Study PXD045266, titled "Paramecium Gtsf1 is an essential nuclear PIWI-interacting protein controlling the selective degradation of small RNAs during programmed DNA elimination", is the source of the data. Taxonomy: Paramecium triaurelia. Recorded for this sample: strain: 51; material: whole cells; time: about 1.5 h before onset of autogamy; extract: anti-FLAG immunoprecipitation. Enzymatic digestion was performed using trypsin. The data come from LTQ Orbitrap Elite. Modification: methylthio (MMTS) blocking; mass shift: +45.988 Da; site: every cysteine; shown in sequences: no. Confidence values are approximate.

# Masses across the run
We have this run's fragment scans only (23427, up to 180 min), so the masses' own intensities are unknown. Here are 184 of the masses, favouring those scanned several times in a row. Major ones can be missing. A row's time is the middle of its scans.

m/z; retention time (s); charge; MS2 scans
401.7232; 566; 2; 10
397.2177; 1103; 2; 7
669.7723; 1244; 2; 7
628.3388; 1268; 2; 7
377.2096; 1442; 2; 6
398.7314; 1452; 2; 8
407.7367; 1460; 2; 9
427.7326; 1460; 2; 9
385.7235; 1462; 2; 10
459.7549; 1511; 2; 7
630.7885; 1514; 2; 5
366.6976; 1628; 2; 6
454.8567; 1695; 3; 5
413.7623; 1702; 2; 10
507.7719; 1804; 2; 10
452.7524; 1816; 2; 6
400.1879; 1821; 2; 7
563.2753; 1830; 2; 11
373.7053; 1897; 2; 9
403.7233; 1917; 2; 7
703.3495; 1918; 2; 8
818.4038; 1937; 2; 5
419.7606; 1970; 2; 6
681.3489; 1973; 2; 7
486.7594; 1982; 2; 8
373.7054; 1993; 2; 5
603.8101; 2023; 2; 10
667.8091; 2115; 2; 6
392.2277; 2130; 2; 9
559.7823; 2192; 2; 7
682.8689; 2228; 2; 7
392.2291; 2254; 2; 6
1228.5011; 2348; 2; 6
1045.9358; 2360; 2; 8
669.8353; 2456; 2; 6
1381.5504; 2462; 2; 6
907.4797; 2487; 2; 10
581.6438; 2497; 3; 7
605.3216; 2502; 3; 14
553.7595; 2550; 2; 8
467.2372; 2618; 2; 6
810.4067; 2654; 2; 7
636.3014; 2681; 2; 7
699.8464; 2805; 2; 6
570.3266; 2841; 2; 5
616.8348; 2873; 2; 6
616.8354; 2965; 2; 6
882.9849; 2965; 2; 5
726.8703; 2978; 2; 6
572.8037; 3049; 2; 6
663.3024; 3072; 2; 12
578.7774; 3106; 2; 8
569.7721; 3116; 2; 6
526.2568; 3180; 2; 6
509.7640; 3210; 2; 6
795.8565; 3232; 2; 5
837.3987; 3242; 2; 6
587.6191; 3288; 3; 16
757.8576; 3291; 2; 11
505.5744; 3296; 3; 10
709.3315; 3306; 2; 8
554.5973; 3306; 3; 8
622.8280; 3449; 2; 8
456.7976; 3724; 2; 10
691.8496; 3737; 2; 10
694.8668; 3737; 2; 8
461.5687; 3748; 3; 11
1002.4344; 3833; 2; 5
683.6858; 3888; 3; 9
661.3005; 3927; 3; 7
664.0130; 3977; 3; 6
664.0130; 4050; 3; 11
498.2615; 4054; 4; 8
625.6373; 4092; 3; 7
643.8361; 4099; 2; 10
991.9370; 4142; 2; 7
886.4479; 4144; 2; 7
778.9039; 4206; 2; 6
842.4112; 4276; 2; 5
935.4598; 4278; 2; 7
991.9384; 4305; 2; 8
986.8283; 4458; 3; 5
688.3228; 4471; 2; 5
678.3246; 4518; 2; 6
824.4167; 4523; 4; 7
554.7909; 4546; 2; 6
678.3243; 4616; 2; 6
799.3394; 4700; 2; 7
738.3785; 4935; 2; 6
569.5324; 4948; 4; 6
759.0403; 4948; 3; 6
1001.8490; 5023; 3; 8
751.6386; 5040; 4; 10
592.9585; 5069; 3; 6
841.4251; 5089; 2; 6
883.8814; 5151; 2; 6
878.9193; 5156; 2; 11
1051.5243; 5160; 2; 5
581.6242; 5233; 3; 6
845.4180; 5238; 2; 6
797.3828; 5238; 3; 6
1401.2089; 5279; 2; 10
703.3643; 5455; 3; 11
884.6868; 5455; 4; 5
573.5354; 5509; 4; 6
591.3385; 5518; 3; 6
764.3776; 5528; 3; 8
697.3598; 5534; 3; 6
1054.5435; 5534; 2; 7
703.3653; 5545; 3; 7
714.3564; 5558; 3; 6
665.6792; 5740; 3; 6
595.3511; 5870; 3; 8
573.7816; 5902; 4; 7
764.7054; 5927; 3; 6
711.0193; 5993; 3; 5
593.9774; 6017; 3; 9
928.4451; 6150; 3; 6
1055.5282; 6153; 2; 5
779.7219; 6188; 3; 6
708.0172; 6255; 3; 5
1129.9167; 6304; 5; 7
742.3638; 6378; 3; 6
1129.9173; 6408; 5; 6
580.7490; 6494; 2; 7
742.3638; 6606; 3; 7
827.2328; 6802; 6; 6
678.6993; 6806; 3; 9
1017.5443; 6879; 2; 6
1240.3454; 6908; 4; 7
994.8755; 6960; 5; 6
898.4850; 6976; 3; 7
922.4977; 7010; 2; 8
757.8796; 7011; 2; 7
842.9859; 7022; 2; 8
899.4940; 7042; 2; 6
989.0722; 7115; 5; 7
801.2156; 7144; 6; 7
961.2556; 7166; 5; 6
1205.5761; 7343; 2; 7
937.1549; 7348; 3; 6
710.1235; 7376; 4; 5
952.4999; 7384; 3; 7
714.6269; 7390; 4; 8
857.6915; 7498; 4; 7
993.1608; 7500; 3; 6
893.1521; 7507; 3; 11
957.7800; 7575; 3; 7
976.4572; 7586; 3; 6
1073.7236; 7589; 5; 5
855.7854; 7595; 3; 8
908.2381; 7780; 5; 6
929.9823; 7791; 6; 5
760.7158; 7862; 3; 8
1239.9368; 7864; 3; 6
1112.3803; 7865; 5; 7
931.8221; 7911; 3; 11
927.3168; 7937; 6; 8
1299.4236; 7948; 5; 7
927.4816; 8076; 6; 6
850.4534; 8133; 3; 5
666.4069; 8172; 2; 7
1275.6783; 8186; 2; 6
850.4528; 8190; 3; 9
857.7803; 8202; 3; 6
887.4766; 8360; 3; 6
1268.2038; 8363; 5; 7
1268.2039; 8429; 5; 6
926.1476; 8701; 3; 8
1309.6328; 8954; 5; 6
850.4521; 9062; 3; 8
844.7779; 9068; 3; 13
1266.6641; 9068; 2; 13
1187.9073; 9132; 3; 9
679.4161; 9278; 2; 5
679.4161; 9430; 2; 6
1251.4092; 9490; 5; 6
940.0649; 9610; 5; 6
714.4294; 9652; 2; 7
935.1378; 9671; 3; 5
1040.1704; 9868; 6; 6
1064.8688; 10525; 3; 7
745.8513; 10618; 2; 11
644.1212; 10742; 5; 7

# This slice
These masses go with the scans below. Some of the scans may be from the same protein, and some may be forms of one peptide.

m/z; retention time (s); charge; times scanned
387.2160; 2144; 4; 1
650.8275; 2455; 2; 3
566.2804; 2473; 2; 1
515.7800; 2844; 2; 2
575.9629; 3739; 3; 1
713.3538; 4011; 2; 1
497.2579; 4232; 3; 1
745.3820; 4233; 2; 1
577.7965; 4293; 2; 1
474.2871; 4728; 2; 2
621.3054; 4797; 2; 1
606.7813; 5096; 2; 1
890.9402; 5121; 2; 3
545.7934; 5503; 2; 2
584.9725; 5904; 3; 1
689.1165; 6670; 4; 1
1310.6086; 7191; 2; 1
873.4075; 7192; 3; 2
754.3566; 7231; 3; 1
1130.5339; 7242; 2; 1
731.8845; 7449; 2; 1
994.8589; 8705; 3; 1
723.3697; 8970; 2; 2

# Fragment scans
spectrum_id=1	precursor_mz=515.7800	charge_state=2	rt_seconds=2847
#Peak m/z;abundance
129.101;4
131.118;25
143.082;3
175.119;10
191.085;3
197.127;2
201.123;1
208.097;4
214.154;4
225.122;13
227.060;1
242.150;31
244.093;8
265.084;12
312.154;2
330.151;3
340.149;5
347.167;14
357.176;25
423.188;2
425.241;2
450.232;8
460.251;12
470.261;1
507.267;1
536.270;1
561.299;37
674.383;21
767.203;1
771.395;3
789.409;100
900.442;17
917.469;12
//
Marked peaks: 175.119 y1 +R, 347.167 y3 +GD, 460.251 y4 +L, 561.299 y5 +T, 674.383 y6 +I, 789.409 y7 +D, 917.469 y8 +Q, 242.150 b2 +LQ, 357.176 b3 +D, 470.261 b4 +I, 771.395 y7-H2O, 900.442 y8-NH3, 450.232 y8-H2O(2+), 225.122 b2-NH3, 340.149 b3-NH3, 214.154 a2, 507.267 precursor-NH3(2+), 244.093 internal QD
Peptide call: LQDITLGDR, medium, 75%; else LQDLTLGDR, very low, 25%
Mass alone cannot separate the I and L versions.

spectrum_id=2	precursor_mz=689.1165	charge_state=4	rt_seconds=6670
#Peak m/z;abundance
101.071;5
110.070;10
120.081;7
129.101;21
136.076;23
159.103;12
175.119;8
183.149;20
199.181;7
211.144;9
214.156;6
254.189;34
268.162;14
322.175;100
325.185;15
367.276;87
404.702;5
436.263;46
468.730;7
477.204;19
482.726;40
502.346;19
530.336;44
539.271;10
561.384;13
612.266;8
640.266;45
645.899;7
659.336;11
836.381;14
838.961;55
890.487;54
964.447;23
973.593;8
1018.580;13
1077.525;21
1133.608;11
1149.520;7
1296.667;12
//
Marked peaks: 175.119 y1 +R, 890.487 y7, 1018.580 y8 +K, 1133.608 y9 +D, 1296.667 y10 +Y, 838.961 y14(2+), 477.204 b4, 640.266 b5 +Y, 836.381 b7 +PV, 964.447 b8 +Q, 482.726 b8(2+), 1077.525 b9 +L, 539.271 b9(2+), 612.266 a5, 183.149 internal LP-CO, 211.144 internal LP, 325.185 internal PVQ, 659.336 internal PIGLYD, 101.071 imm(Q), 110.070 imm(H), 120.081 imm(F), 136.076 imm(Y)
Peptide call: HMAHYPVQLPIGLYDKPWSFVVR, fairly high, 90%

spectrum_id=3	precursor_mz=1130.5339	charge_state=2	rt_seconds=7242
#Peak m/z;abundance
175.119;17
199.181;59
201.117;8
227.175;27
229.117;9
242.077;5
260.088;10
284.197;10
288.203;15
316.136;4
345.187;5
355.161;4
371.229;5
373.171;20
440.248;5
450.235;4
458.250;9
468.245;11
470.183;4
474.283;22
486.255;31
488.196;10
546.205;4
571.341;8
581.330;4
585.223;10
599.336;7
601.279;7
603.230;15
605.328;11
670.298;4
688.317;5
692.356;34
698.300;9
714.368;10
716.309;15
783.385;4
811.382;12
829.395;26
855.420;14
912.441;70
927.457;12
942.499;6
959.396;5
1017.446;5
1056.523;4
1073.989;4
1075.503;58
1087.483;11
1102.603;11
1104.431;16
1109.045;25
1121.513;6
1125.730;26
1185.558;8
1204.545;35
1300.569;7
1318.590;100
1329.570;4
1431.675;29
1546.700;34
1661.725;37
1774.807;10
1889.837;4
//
Marked peaks: 175.119 y1 +R, 288.203 y2 +L, 474.283 y3 +W, 605.328 y4 +M, 692.356 y5 +S, 855.420 y6 +Y, 912.441 y7 +G, 1075.503 y8 +Y, 1204.545 y9 +E, 1318.590 y10 +N, 1431.675 y11 +I, 1546.700 y12 +D, 1661.725 y13 +D, 1774.807 y14 +L, 1889.837 y15 +D, 1017.446 y17(2+) +GS, 1073.989 y18(2+) +I, 227.175 b2 +LI, 284.197 b3 +G, 371.229 b4 +S, 486.255 b5 +D, 599.336 b6 +L, 714.368 b7 +D, 829.395 b8 +D, 1056.523 b10 +IN, 1185.558 b11 +E, 1300.569 y10-H2O, 468.245 b5-H2O, 581.330 b6-H2O, 811.382 b8-H2O, 199.181 a2, 571.341 a6, 229.117 internal DL, 242.077 internal GSD-H2O, 260.088 internal GSD, 373.171 internal IGSD
Peptide call: LIGSDLDDINEYGYSMWLR, high, 99%

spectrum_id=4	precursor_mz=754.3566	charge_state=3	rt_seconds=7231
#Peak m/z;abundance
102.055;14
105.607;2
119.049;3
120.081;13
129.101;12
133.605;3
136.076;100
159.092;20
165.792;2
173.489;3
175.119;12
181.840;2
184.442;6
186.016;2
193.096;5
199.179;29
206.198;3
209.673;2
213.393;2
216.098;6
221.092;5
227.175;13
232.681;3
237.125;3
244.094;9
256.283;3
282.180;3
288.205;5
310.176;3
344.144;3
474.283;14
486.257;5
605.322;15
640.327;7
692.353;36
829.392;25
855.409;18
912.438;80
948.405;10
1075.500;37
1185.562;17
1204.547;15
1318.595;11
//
Marked peaks: 175.119 y1 +R, 288.205 y2 +L, 474.283 y3 +W, 605.322 y4 +M, 692.353 y5 +S, 855.409 y6 +Y, 912.438 y7 +G, 1075.500 y8 +Y, 1204.547 y9 +E, 1318.595 y10 +N, 227.175 b2 +LI, 486.257 b5 +GSD, 829.392 b8 +LDD, 1185.562 b11 +INE, 199.179 a2, 193.096 internal YG-CO, 216.098 internal NE-CO, 221.092 internal YG, 244.094 internal NE, 344.144 internal DLD, 102.055 imm(E), 136.076 imm(Y), 159.092 imm(W)
Peptide call: LIGSDLDDINEYGYSMWLR at M+1, high, 99%

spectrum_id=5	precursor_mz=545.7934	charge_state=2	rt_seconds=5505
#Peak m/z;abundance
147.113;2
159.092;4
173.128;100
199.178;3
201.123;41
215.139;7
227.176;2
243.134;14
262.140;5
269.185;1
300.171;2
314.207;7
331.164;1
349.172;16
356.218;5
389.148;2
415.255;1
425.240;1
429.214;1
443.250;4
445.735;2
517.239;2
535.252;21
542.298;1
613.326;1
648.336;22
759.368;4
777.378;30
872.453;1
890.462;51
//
Marked peaks: 147.113 y1 +K, 262.140 y2 +D, 349.172 y3 +S, 535.252 y4 +W, 648.336 y5 +I, 777.378 y6 +E, 215.139 b2 +TL, 314.207 b3 +V, 443.250 b4 +E, 331.164 y3-H2O, 517.239 y4-H2O, 759.368 y6-H2O, 425.240 b4-H2O, 415.255 a4, 389.148 internal WSD, 429.214 internal EIW, 159.092 imm(W)
Peptide call: TLVEIWSDK, high, 99%

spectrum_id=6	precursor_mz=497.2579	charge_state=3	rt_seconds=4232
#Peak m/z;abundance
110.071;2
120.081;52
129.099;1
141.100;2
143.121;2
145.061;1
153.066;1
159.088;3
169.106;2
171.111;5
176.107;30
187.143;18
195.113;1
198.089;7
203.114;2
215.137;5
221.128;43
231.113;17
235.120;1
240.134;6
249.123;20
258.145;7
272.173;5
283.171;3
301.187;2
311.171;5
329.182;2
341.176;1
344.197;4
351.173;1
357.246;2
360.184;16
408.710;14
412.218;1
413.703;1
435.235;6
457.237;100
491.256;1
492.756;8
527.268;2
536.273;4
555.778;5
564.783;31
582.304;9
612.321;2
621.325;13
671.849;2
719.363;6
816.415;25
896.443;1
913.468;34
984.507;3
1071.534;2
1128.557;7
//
Marked peaks: 272.173 y2 +PR, 435.235 y3 +Y, 582.304 y4 +F, 719.363 y5 +H, 360.184 y5(2+), 816.415 y6 +P, 408.710 y6(2+), 913.468 y7 +P, 457.237 y7(2+), 984.507 y8 +A, 492.756 y8(2+), 1071.534 y9 +S, 536.273 y9(2+), 1128.557 y10 +G, 564.783 y10(2+), 621.325 y11(2+) +L, 671.849 y12(2+) +T, 249.123 b2 +FT, 896.443 y7-NH3, 527.268 y9-H2O(2+), 555.778 y10-H2O(2+), 612.321 y11-H2O(2+), 231.113 b2-H2O, 344.197 b3-H2O, 221.128 a2, 491.256 precursor-H2O(3+), 145.061 internal GS, 171.111 internal LG, 187.143 internal TL-CO, 195.113 internal PP, 215.137 internal TL, 235.120 internal PH, 240.134 internal LGS-H2O, 258.145 internal LGS, 329.182 internal LGSA, 110.071 imm(H), 120.081 imm(F)
Peptide call: FTLGSAPPHFYPR, high, 99%

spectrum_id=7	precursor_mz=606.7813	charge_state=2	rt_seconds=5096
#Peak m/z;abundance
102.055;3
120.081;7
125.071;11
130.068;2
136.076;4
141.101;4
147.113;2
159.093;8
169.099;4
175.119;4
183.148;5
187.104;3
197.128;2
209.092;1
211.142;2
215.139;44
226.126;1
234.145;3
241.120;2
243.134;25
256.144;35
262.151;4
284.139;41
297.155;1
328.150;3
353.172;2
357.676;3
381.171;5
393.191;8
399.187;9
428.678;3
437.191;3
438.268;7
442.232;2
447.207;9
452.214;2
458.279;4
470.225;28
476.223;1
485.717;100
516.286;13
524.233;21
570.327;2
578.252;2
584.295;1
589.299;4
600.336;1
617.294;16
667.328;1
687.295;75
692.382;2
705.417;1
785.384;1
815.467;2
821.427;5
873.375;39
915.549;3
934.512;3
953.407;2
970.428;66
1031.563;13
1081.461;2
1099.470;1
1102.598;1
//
Marked peaks: 175.119 y1 +R, 262.151 y2 +S, 393.191 y3 +M, 524.233 y4 +M, 687.295 y5 +Y, 873.375 y6 +W, 437.191 y6(2+), 970.428 y7 +P, 485.717 y7(2+), 1099.470 y8 +E, 243.134 b2 +LE, 428.678 y6-NH3(2+), 953.407 y7-NH3, 1081.461 y8-H2O, 215.139 a2, 256.144 internal PW-CO, 284.139 internal PW, 102.055 imm(E), 136.076 imm(Y), 159.093 imm(W)
Peptide call: LEPWYMMSR, high, 99%

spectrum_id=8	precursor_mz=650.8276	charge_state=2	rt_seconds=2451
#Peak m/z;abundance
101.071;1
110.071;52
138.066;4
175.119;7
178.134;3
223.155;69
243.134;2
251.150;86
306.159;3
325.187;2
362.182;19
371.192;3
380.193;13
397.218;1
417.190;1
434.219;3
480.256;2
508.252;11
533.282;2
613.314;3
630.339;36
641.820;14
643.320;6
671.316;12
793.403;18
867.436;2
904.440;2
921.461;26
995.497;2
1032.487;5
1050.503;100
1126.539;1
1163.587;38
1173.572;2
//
Marked peaks: 175.119 y1 +R, 306.159 y2 +M, 434.219 y3 +Q, 533.282 y4 +V, 630.339 y5 +P, 793.403 y6 +Y, 921.461 y7 +Q, 1050.503 y8 +E, 1163.587 y9 +L, 251.150 b2 +HL, 380.193 b3 +E, 508.252 b4 +Q, 671.316 b5 +Y, 867.436 b7 +PV, 995.497 b8 +Q, 1126.539 b9 +M, 417.190 y3-NH3, 613.314 y5-NH3, 904.440 y7-NH3, 1032.487 y8-H2O, 362.182 b3-H2O, 223.155 a2, 480.256 a4, 643.320 a5, 641.820 precursor-H2O(2+), 243.134 internal LE, 325.187 internal PVQ, 371.192 internal LEQ, 101.071 imm(Q), 110.071 imm(H)
Peptide call: HLEQYPVQMR, high, 99%

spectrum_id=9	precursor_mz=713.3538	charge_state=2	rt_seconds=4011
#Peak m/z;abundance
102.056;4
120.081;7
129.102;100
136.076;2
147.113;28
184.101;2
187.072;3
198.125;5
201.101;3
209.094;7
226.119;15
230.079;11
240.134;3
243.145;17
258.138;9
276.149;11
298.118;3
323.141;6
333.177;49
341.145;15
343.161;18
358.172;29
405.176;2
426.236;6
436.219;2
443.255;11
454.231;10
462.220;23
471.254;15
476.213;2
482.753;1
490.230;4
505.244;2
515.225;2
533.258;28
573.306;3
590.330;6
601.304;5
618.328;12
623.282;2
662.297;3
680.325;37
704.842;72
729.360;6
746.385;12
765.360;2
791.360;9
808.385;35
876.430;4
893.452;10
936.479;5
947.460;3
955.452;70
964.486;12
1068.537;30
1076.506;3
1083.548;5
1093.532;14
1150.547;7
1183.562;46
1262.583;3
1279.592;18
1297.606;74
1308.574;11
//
Marked peaks: 147.113 y1 +K, 333.177 y3 +GE, 462.220 y4 +E, 533.258 y5 +A, 680.325 y6 +F, 808.385 y7 +Q, 955.452 y8 +F, 1068.537 y9 +L, 1183.562 y10 +D, 1297.606 y11 +N, 243.145 b2 +KN, 358.172 b3 +D, 471.254 b4 +L, 618.328 b5 +F, 746.385 b6 +Q, 893.452 b7 +F, 964.486 b8 +A, 482.753 b8(2+), 1093.532 b9 +E, 1150.547 b10 +G, 1279.592 b11 +E, 129.102 y1-H2O, 791.360 y7-NH3, 226.119 b2-NH3, 341.145 b3-NH3, 454.231 b4-NH3, 601.304 b5-NH3, 729.360 b6-NH3, 876.430 b7-NH3, 947.460 b8-NH3, 1076.506 b9-NH3, 590.330 a5, 704.842 precursor-NH3(2+), 187.072 internal EG, 230.079 internal ND, 343.161 internal NDL, 405.176 internal FAEG, 476.213 internal QFAE, 490.230 internal NDLF, 102.056 imm(E), 120.081 imm(F)
Peptide call: KNDLFQFAEGEK, high, 99%

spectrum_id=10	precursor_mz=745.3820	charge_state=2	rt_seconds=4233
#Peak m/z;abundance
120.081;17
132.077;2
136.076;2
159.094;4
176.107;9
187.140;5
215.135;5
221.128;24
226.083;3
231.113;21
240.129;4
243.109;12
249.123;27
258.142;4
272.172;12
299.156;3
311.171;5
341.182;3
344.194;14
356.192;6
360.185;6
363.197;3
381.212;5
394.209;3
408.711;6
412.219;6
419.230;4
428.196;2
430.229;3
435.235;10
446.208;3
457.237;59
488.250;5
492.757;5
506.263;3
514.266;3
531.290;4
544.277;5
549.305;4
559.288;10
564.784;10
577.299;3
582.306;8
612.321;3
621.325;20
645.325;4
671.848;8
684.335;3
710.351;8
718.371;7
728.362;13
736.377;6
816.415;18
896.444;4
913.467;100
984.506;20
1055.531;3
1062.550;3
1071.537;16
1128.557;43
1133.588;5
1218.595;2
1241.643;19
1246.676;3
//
The same neutral mass as scan 6, at another charge and at about the same time. The peaks in common include scan 6's y7(2+), y8, y8(2+), y9, y10, y10(2+), y11(2+) and y12(2+).
Marked peaks: 272.172 y2 +PR, 435.235 y3 +Y, 582.306 y4 +F, 816.415 y6 +PH, 408.711 y6(2+), 913.467 y7 +P, 457.237 y7(2+), 984.506 y8 +A, 492.757 y8(2+), 1071.537 y9 +S, 1128.557 y10 +G, 564.784 y10(2+), 1241.643 y11 +L, 621.325 y11(2+), 671.848 y12(2+) +T, 249.123 b2 +FT, 419.230 b4 +LG, 506.263 b5 +S, 577.299 b6 +A, 1055.531 b10, 1218.595 b11 +Y, 896.444 y7-NH3, 612.321 y11-H2O(2+), 231.113 b2-H2O, 344.194 b3-H2O, 488.250 b5-H2O, 559.288 b6-H2O, 221.128 a2, 549.305 a6, 736.377 precursor-H2O(2+), 120.081 imm(F), 136.076 imm(Y)
Peptide call: FTLGSAPPHFYPR, high, 99%

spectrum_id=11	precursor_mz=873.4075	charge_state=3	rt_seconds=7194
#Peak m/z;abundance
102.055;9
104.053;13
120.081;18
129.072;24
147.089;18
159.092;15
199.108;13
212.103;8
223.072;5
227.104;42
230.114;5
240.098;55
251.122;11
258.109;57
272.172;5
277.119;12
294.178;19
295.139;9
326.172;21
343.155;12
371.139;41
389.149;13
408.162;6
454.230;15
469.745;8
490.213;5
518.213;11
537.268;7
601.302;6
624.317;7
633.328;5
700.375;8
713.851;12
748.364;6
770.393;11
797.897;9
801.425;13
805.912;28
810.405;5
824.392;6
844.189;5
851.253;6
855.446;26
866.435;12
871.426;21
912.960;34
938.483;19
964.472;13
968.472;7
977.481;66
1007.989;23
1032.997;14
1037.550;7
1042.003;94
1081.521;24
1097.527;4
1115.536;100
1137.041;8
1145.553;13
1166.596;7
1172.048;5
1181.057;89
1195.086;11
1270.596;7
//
Marked peaks: 624.317 y5, 1270.596 y10, 713.851 y11(2+) +R, 770.393 y12(2+) +L, 805.912 y13(2+) +A, 855.446 y14(2+) +V, 912.960 y15(2+) +D, 977.481 y16(2+) +E, 1042.003 y17(2+) +E, 1115.536 y18(2+) +F, 1181.057 y19(2+) +M, 258.109 b2 +EQ, 389.149 b3 +M, 968.472 y16-H2O(2+), 1032.997 y17-H2O(2+), 1172.048 y19-H2O(2+), 240.098 b2-H2O, 371.139 b3-H2O, 518.213 b4-H2O, 102.055 a1, 230.114 a2, 199.108 internal PE-CO, 227.104 internal PE, 277.119 internal FE, 408.162 internal MFE, 104.053 imm(M), 120.081 imm(F), 159.092 imm(W)
Peptide call: EQMFEEDVALRPEYAWSGWFK, high, 99%

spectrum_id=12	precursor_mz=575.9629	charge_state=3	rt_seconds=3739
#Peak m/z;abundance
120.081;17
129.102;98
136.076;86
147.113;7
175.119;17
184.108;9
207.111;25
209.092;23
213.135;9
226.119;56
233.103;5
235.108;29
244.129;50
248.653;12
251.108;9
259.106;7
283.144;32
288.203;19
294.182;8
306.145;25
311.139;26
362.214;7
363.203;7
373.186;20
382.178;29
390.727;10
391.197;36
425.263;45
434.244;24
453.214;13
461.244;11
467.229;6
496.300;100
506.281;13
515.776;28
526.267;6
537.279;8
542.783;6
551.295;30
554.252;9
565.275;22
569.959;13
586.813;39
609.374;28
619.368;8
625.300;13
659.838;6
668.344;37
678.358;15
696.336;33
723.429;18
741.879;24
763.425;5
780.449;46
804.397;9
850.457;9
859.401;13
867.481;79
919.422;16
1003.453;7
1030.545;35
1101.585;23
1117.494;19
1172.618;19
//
Marked peaks: 175.119 y1 +R, 288.203 y2 +L, 425.263 y3 +H, 213.135 y3(2+), 496.300 y4 +A, 248.653 y4(2+), 723.429 y6 +NI, 362.214 y6(2+), 780.449 y7 +G, 390.727 y7(2+), 867.481 y8 +S, 434.244 y8(2+), 1030.545 y9 +Y, 515.776 y9(2+), 1101.585 y10 +A, 551.295 y10(2+), 1172.618 y11 +A, 586.813 y11(2+), 668.344 y12(2+) +Y, 741.879 y13(2+) +F, 244.129 b2 +DK, 391.197 b3 +F, 625.300 b5 +YA, 696.336 b6 +A, 859.401 b7 +Y, 1003.453 b9 +SG, 1117.494 b10 +N, 763.425 y7-NH3, 850.457 y8-NH3, 542.783 y10-NH3(2+), 659.838 y12-NH3(2+), 226.119 b2-H2O, 373.186 b3-H2O, 363.203 a3, 569.959 precursor-H2O(3+), 235.108 internal YA, 259.106 internal SGN, 283.144 internal FY-CO, 306.145 internal YAA, 311.139 internal FY, 382.178 internal FYA, 453.214 internal FYAA, 120.081 imm(F), 136.076 imm(Y)
Peptide call: DKFYAAYSGNIAHLR, high, 99%

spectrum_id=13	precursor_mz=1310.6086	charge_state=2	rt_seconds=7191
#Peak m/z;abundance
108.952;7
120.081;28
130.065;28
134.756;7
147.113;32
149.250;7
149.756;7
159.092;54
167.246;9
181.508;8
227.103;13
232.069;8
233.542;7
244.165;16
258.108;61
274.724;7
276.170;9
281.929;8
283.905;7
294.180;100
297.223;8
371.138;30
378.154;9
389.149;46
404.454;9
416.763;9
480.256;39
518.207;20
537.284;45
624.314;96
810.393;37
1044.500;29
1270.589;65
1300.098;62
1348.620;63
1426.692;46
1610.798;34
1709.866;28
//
Marked peaks: 147.113 y1 +K, 294.180 y2 +F, 480.256 y3 +W, 537.284 y4 +G, 624.314 y5 +S, 810.393 y6 +W, 1044.500 y8 +YA, 1270.589 y10 +PE, 1426.692 y11 +R, 1610.798 y13 +AL, 1709.866 y14 +V, 258.108 b2 +EQ, 389.149 b3 +M, 1348.620 b11, 276.170 y2-H2O, 371.138 b3-H2O, 518.207 b4-H2O, 227.103 internal PE, 120.081 imm(F), 159.092 imm(W)
Peptide call: EQMFEEDVALRPEYAWSGWFK at M+2, high, 99%

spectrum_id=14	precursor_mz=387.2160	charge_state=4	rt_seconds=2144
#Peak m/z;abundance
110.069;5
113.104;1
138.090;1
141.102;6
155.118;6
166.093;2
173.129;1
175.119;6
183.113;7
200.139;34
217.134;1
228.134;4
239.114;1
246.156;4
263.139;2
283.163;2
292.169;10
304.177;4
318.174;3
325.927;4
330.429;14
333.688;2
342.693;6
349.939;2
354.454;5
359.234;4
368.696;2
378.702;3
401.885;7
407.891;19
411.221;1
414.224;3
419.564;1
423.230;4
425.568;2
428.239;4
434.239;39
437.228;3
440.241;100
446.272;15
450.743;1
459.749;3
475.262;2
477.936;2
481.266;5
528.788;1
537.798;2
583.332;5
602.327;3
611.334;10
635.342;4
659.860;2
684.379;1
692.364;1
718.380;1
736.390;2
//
Marked peaks: 175.119 y1 +R, 246.156 y2 +A, 446.272 y4 +SI, 583.332 y5 +H, 292.169 y5(2+), 684.379 y6 +T, 342.693 y6(2+), 411.221 y7(2+) +H, 459.749 y8(2+) +P, 537.798 y9(2+) +R, 611.334 y10(2+) +F, 407.891 y10(3+), 659.860 y11(2+) +P, 440.241 y11(3+), 477.936 y12(3+) +L, 228.134 b2 +NL, 434.239 b11(3+), 283.163 y5-H2O(2+), 333.688 y6-H2O(2+), 450.743 y8-H2O(2+), 528.788 y9-H2O(2+), 602.327 y10-H2O(2+), 200.139 a2, 239.114 internal HT, 304.177 internal FR, 635.342 internal PFRPH, 736.390 internal PFRPHT, 110.069 imm(H)
Peptide call: NLPFRPHTHSIAR, high, 99%

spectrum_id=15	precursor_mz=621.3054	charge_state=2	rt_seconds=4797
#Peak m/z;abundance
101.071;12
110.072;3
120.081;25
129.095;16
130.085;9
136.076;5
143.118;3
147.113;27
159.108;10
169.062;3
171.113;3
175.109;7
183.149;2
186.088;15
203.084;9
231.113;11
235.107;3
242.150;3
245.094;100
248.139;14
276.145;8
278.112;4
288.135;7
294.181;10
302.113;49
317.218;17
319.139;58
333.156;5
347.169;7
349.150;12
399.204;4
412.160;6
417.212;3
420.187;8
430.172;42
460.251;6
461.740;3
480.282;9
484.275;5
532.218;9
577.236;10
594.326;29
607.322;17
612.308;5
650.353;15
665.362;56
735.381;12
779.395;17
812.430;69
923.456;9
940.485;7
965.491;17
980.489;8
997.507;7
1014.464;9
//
Marked peaks: 147.113 y1 +K, 317.218 y3 +AV, 480.282 y4 +Y, 594.326 y5 +N, 665.362 y6 +A, 812.430 y7 +F, 940.485 y8 +Q, 997.507 y9 +G, 245.094 b2 +FN(-nh3), 302.113 b3 +G, 430.172 b4 +Q, 577.236 b5 +F, 130.085 y1-NH3, 923.456 y8-NH3, 980.489 y9-NH3, 412.160 b4-H2O, 143.118 internal AV-CO, 171.113 internal AV, 186.088 internal GQ, 235.107 internal YA, 278.112 internal NY, 333.156 internal GQF, 347.169 internal QFA, 349.150 internal ANY, 420.187 internal ANYA, 101.071 imm(Q), 120.081 imm(F), 136.076 imm(Y)
Peptide call: FN(-nh3)GQFANYAVK, low, 40%

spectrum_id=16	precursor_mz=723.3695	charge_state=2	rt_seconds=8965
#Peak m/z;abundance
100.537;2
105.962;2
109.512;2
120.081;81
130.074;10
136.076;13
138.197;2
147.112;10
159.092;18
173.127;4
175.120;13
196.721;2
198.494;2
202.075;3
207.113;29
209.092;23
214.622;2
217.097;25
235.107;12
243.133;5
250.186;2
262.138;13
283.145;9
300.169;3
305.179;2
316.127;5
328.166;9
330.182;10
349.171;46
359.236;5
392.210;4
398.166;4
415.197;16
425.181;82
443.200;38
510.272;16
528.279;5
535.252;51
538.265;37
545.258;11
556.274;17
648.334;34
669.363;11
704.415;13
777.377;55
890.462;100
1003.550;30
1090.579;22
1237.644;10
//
Marked peaks: 147.112 y1 +K, 262.138 y2 +D, 349.171 y3 +S, 535.252 y4 +W, 648.334 y5 +I, 777.377 y6 +E, 890.462 y7 +L, 1090.579 y9 +TV, 1237.644 y10 +F, 209.092 b2 +(pyro)-QP, 556.274 b5 +FTV, 669.363 b6 +L, 538.265 b5-H2O, 328.166 a3, 528.279 a5, 243.133 internal LE, 300.169 internal IW, 120.081 imm(F), 159.092 imm(W)
Peptide call: (pyro)-QPFTVLEIWSDK, medium, 75%

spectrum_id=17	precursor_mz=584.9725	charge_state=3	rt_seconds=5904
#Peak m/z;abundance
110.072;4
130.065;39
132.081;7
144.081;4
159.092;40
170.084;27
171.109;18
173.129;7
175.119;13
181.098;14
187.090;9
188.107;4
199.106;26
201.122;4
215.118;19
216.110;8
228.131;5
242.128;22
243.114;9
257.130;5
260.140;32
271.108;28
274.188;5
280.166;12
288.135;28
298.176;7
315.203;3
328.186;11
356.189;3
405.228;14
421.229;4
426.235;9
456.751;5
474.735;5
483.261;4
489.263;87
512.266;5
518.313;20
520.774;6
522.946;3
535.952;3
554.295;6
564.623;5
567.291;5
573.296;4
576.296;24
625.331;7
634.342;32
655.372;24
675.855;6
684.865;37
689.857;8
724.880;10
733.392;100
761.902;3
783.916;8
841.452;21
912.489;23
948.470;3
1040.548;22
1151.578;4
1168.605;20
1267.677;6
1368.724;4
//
Marked peaks: 175.119 y1 +R, 274.188 y2 +V, 405.228 y3 +M, 518.313 y4 +L, 655.372 y5 +H, 328.186 y5(2+), 841.452 y6 +W, 421.229 y6(2+), 912.489 y7 +A, 456.751 y7(2+), 1040.548 y8 +Q, 520.774 y8(2+), 1168.605 y9 +Q, 1267.677 y10 +V, 634.342 y10(2+), 1368.724 y11 +T, 684.865 y11(2+), 733.392 y12(2+) +P, 489.263 y12(3+), 783.916 y13(2+) +T, 522.946 y13(3+), 288.135 b2 +WT, 512.266 y8-NH3(2+), 1151.578 y9-NH3, 576.296 y9-NH3(2+), 675.855 y11-H2O(2+), 724.880 y12-NH3(2+), 567.291 b5-H2O, 260.140 a2, 173.129 internal TV-CO, 181.098 internal TP-H2O, 199.106 internal TP, 201.122 internal TV, 280.166 internal PTV-H2O, 298.176 internal PTV, 426.235 internal PTVQ, 554.295 internal PTVQQ, 625.331 internal PTVQQA, 110.072 imm(H), 159.092 imm(W)
Peptide call: WTPTVQQAWHLMVR, high, 99%

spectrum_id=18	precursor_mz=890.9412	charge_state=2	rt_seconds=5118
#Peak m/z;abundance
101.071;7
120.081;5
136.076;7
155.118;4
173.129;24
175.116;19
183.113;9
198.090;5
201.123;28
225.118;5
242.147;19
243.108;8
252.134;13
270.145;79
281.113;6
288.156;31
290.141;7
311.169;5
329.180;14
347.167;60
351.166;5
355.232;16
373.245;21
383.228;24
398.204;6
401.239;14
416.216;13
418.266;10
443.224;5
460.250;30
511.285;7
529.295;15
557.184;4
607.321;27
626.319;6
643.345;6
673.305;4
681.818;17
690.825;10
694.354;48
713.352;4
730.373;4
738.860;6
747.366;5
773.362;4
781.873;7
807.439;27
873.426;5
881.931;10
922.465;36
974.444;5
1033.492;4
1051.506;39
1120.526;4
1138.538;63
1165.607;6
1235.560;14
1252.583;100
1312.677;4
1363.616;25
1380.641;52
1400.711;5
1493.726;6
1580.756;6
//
Marked peaks: none made
Peptide call: not identified

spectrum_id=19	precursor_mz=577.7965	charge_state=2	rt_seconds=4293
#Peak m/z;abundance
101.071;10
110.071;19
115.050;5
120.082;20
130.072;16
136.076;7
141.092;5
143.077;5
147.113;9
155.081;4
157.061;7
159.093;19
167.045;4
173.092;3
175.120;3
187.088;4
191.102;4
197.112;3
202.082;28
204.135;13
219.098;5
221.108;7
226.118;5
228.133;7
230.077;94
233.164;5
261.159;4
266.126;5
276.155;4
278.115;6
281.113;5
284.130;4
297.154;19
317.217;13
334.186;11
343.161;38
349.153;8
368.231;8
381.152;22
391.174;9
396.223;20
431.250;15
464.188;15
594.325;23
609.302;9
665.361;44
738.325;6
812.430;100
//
Marked peaks: 147.113 y1 +K, 204.135 y2 +G, 317.217 y3 +L, 594.325 y5 +YN, 665.361 y6 +A, 812.430 y7 +F, 230.077 b2 +ND, 343.161 b3 +I, 202.082 a2, 228.133 internal NL, 233.164 internal IF-CO, 261.159 internal IF, 278.115 internal YN, 349.153 internal AYN, 120.082 imm(F), 136.076 imm(Y)
Peptide call: NDIFAYNLGK, low, 50%; else NDIFAYNIGK, low, 50%
Mass alone cannot separate the I and L versions.

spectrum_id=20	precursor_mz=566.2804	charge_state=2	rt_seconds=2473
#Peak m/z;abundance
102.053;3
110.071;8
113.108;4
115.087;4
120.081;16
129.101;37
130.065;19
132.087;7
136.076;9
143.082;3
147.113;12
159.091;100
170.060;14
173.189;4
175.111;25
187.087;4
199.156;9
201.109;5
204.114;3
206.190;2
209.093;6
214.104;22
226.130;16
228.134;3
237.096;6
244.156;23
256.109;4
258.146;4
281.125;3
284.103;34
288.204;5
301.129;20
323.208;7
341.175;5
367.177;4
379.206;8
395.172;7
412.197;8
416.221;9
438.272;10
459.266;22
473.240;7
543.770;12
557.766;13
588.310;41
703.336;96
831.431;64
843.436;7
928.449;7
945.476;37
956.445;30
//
Marked peaks: 288.204 y2 +IR, 459.266 y4 +GN, 588.310 y5 +E, 703.336 y6 +D, 831.431 y7 +K, 416.221 y7(2+), 945.476 y8 +N, 473.240 y8(2+), 301.129 b2 +WN, 928.449 y8-NH3, 284.103 b2-NH3, 412.197 b3-NH3, 557.766 precursor-NH3(2+), 228.134 internal NI, 102.053 imm(E), 159.091 imm(W)
Peptide call: WNKDEGNIR, high, 99%

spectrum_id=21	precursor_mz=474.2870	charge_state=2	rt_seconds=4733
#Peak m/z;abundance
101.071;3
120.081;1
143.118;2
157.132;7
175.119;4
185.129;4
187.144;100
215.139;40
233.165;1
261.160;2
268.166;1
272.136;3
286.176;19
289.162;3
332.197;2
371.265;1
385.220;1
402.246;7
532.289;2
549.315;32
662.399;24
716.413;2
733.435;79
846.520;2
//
Marked peaks: 175.119 y1 +R, 289.162 y2 +N, 402.246 y3 +L, 549.315 y4 +F, 662.399 y5 +I, 733.435 y6 +A, 846.520 y7 +L, 215.139 b2 +TL, 286.176 b3 +A, 272.136 y2-NH3, 385.220 y3-NH3, 532.289 y4-NH3, 716.413 y6-NH3, 268.166 b3-H2O, 187.144 a2, 157.132 internal LA-CO, 185.129 internal LA, 233.165 internal IF-CO, 261.160 internal IF, 332.197 internal AIF, 120.081 imm(F)
Peptide call: TLAIFLNR, high, 99%

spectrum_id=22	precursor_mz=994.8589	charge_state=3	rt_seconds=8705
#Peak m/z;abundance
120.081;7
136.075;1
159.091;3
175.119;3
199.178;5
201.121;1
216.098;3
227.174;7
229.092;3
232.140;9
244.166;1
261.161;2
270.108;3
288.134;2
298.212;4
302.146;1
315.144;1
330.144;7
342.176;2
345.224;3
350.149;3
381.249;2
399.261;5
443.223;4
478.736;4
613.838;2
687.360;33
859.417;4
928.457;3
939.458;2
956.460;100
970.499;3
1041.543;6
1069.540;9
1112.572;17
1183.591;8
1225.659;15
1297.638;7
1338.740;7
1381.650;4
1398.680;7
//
Marked peaks: 175.119 y1 +R, 232.140 y2 +G, 345.224 y3 +L, 687.360 y6 +PNM, 859.417 y8 +GD, 956.460 y9 +P, 478.736 y9(2+), 1069.540 y10 +L, 1183.591 y11 +N, 1297.638 y12 +N, 1398.680 y13 +T, 227.174 b2 +LL, 298.212 b3 +A, 399.261 b4 +T, 970.499 b8, 1041.543 b9 +A, 1112.572 b10 +A, 1225.659 b11 +I, 1338.740 b12 +L, 1381.650 y13-NH3, 381.249 b4-H2O, 199.178 a2, 201.121 internal VT, 216.098 internal TN, 229.092 internal NN, 261.161 internal LF, 270.108 internal PGD, 288.134 internal TW, 315.144 internal WQ, 330.144 internal TNN, 342.176 internal NNL, 443.223 internal TNNL, 120.081 imm(F), 159.091 imm(W)
Peptide call: LLATWQEQAAILFVTNNLPGDPNMLGR, high, 99%

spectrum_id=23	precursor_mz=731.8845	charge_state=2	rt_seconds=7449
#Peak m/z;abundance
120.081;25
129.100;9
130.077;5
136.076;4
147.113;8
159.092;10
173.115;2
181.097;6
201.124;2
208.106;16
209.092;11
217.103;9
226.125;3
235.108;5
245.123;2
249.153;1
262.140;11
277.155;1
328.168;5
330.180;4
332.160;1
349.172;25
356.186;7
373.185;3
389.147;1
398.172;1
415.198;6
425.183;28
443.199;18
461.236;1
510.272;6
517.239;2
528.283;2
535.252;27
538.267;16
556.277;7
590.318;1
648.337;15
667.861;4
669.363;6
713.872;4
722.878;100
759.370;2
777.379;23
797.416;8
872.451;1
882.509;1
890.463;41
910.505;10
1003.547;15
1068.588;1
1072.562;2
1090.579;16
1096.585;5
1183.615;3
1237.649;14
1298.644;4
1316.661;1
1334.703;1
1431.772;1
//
Marked peaks: 147.113 y1 +K, 262.140 y2 +D, 349.172 y3 +S, 535.252 y4 +W, 648.337 y5 +I, 777.379 y6 +E, 890.463 y7 +L, 1090.579 y9 +TV, 1237.649 y10 +F, 1334.703 y11 +P, 667.861 y11(2+), 373.185 b3 +QPF, 1316.661 b11, 517.239 y4-H2O, 759.370 y6-H2O, 872.451 y7-H2O, 1072.562 y9-H2O, 208.106 b2-H2O, 209.092 b2-NH3, 556.277 b5-NH3, 669.363 b6-NH3, 797.416 b7-H2O, 910.505 b8-H2O, 1096.585 b9-H2O, 1183.615 b10-H2O, 1298.644 b11-H2O, 722.878 precursor-H2O(2+), 201.124 internal TV, 389.147 internal WSD, 120.081 imm(F), 159.092 imm(W)
Peptide call: QPFTVLEIWSDK, medium, 65%; else QPFTLVEIWSDK, very low, 10%
The order of two neighbouring residues is in doubt.

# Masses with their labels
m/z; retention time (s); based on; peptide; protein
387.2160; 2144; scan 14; NLPFRPHTHSIAR; Uncharacterized protein (A0A8S1SCR8)
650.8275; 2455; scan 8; HLEQYPVQMR; Uncharacterized protein (A0A8S1SCR8)
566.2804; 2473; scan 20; WNKDEGNIR; Uncharacterized protein (A0A8S1SCR8)
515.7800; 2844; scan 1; LQDITLGDR (I or L uncertain); Uncharacterized protein (A0A8S1SCR8)
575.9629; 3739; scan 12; DKFYAAYSGNIAHLR; Uncharacterized protein (A0A8S1SCR8)
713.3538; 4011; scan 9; KNDLFQFAEGEK; Uncharacterized protein (A0A8S1SCR8)
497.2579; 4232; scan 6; FTLGSAPPHFYPR; Uncharacterized protein (A0A8S1SCR8)
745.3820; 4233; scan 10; FTLGSAPPHFYPR; Uncharacterized protein (A0A8S1SCR8)
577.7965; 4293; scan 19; NDIFAYNLGK (I or L uncertain); Uncharacterized protein (A0A8S1SCR8)
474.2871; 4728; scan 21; TLAIFLNR; Uncharacterized protein (A0A8S1SCR8)
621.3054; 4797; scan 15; FN(-nh3)GQFANYAVK (only a guess); Uncharacterized protein (A0A8S1SCR8), if the peptide is right
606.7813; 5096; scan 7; LEPWYMMSR; Uncharacterized protein (A0A8S1SCR8)
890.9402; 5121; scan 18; not assigned; -
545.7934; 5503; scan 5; TLVEIWSDK; Uncharacterized protein (A0A8S1SCR8)
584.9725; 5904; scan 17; WTPTVQQAWHLMVR; Uncharacterized protein (A0A8S1SCR8)
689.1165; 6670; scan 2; HMAHYPVQLPIGLYDKPWSFVVR; Uncharacterized protein (A0A8S1SCR8)
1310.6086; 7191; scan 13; EQMFEEDVALRPEYAWSGWFK at M+2; Uncharacterized protein (A0A8S1SCR8)
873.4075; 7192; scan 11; EQMFEEDVALRPEYAWSGWFK; Uncharacterized protein (A0A8S1SCR8)
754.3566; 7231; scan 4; LIGSDLDDINEYGYSMWLR at M+1; Uncharacterized protein (A0A8S1SCR8)
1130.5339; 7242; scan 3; LIGSDLDDINEYGYSMWLR; Uncharacterized protein (A0A8S1SCR8)
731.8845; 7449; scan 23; QPFTVLEIWSDK (uncertain); -
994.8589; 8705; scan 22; LLATWQEQAAILFVTNNLPGDPNMLGR; Uncharacterized protein (A0A8S1SCR8)
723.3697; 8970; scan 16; (pyro)-QPFTVLEIWSDK (uncertain); -

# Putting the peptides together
- Scans 1, 2, 3, 4, 5, 6, 7, 8, 9, 10, 11, 12, 13, 14, 17, 19, 20, 21 and 22: 16 peptides of Uncharacterized protein (POCTA_138.1.T0090058, A0A8S1SCR8, Paramecium octaurelia). These scans cover residues 4613-4629, 4772-4792, 4944-4953, 4989-5030, 5216-5229, 5334-5348, 5428-5437, 5441-5449, 5452-5460, 5465-5491, 5544-5556, 5793-5804, 5811-5819 and 5866-5878 of its 7602 residues. Scan 15 may belong here too.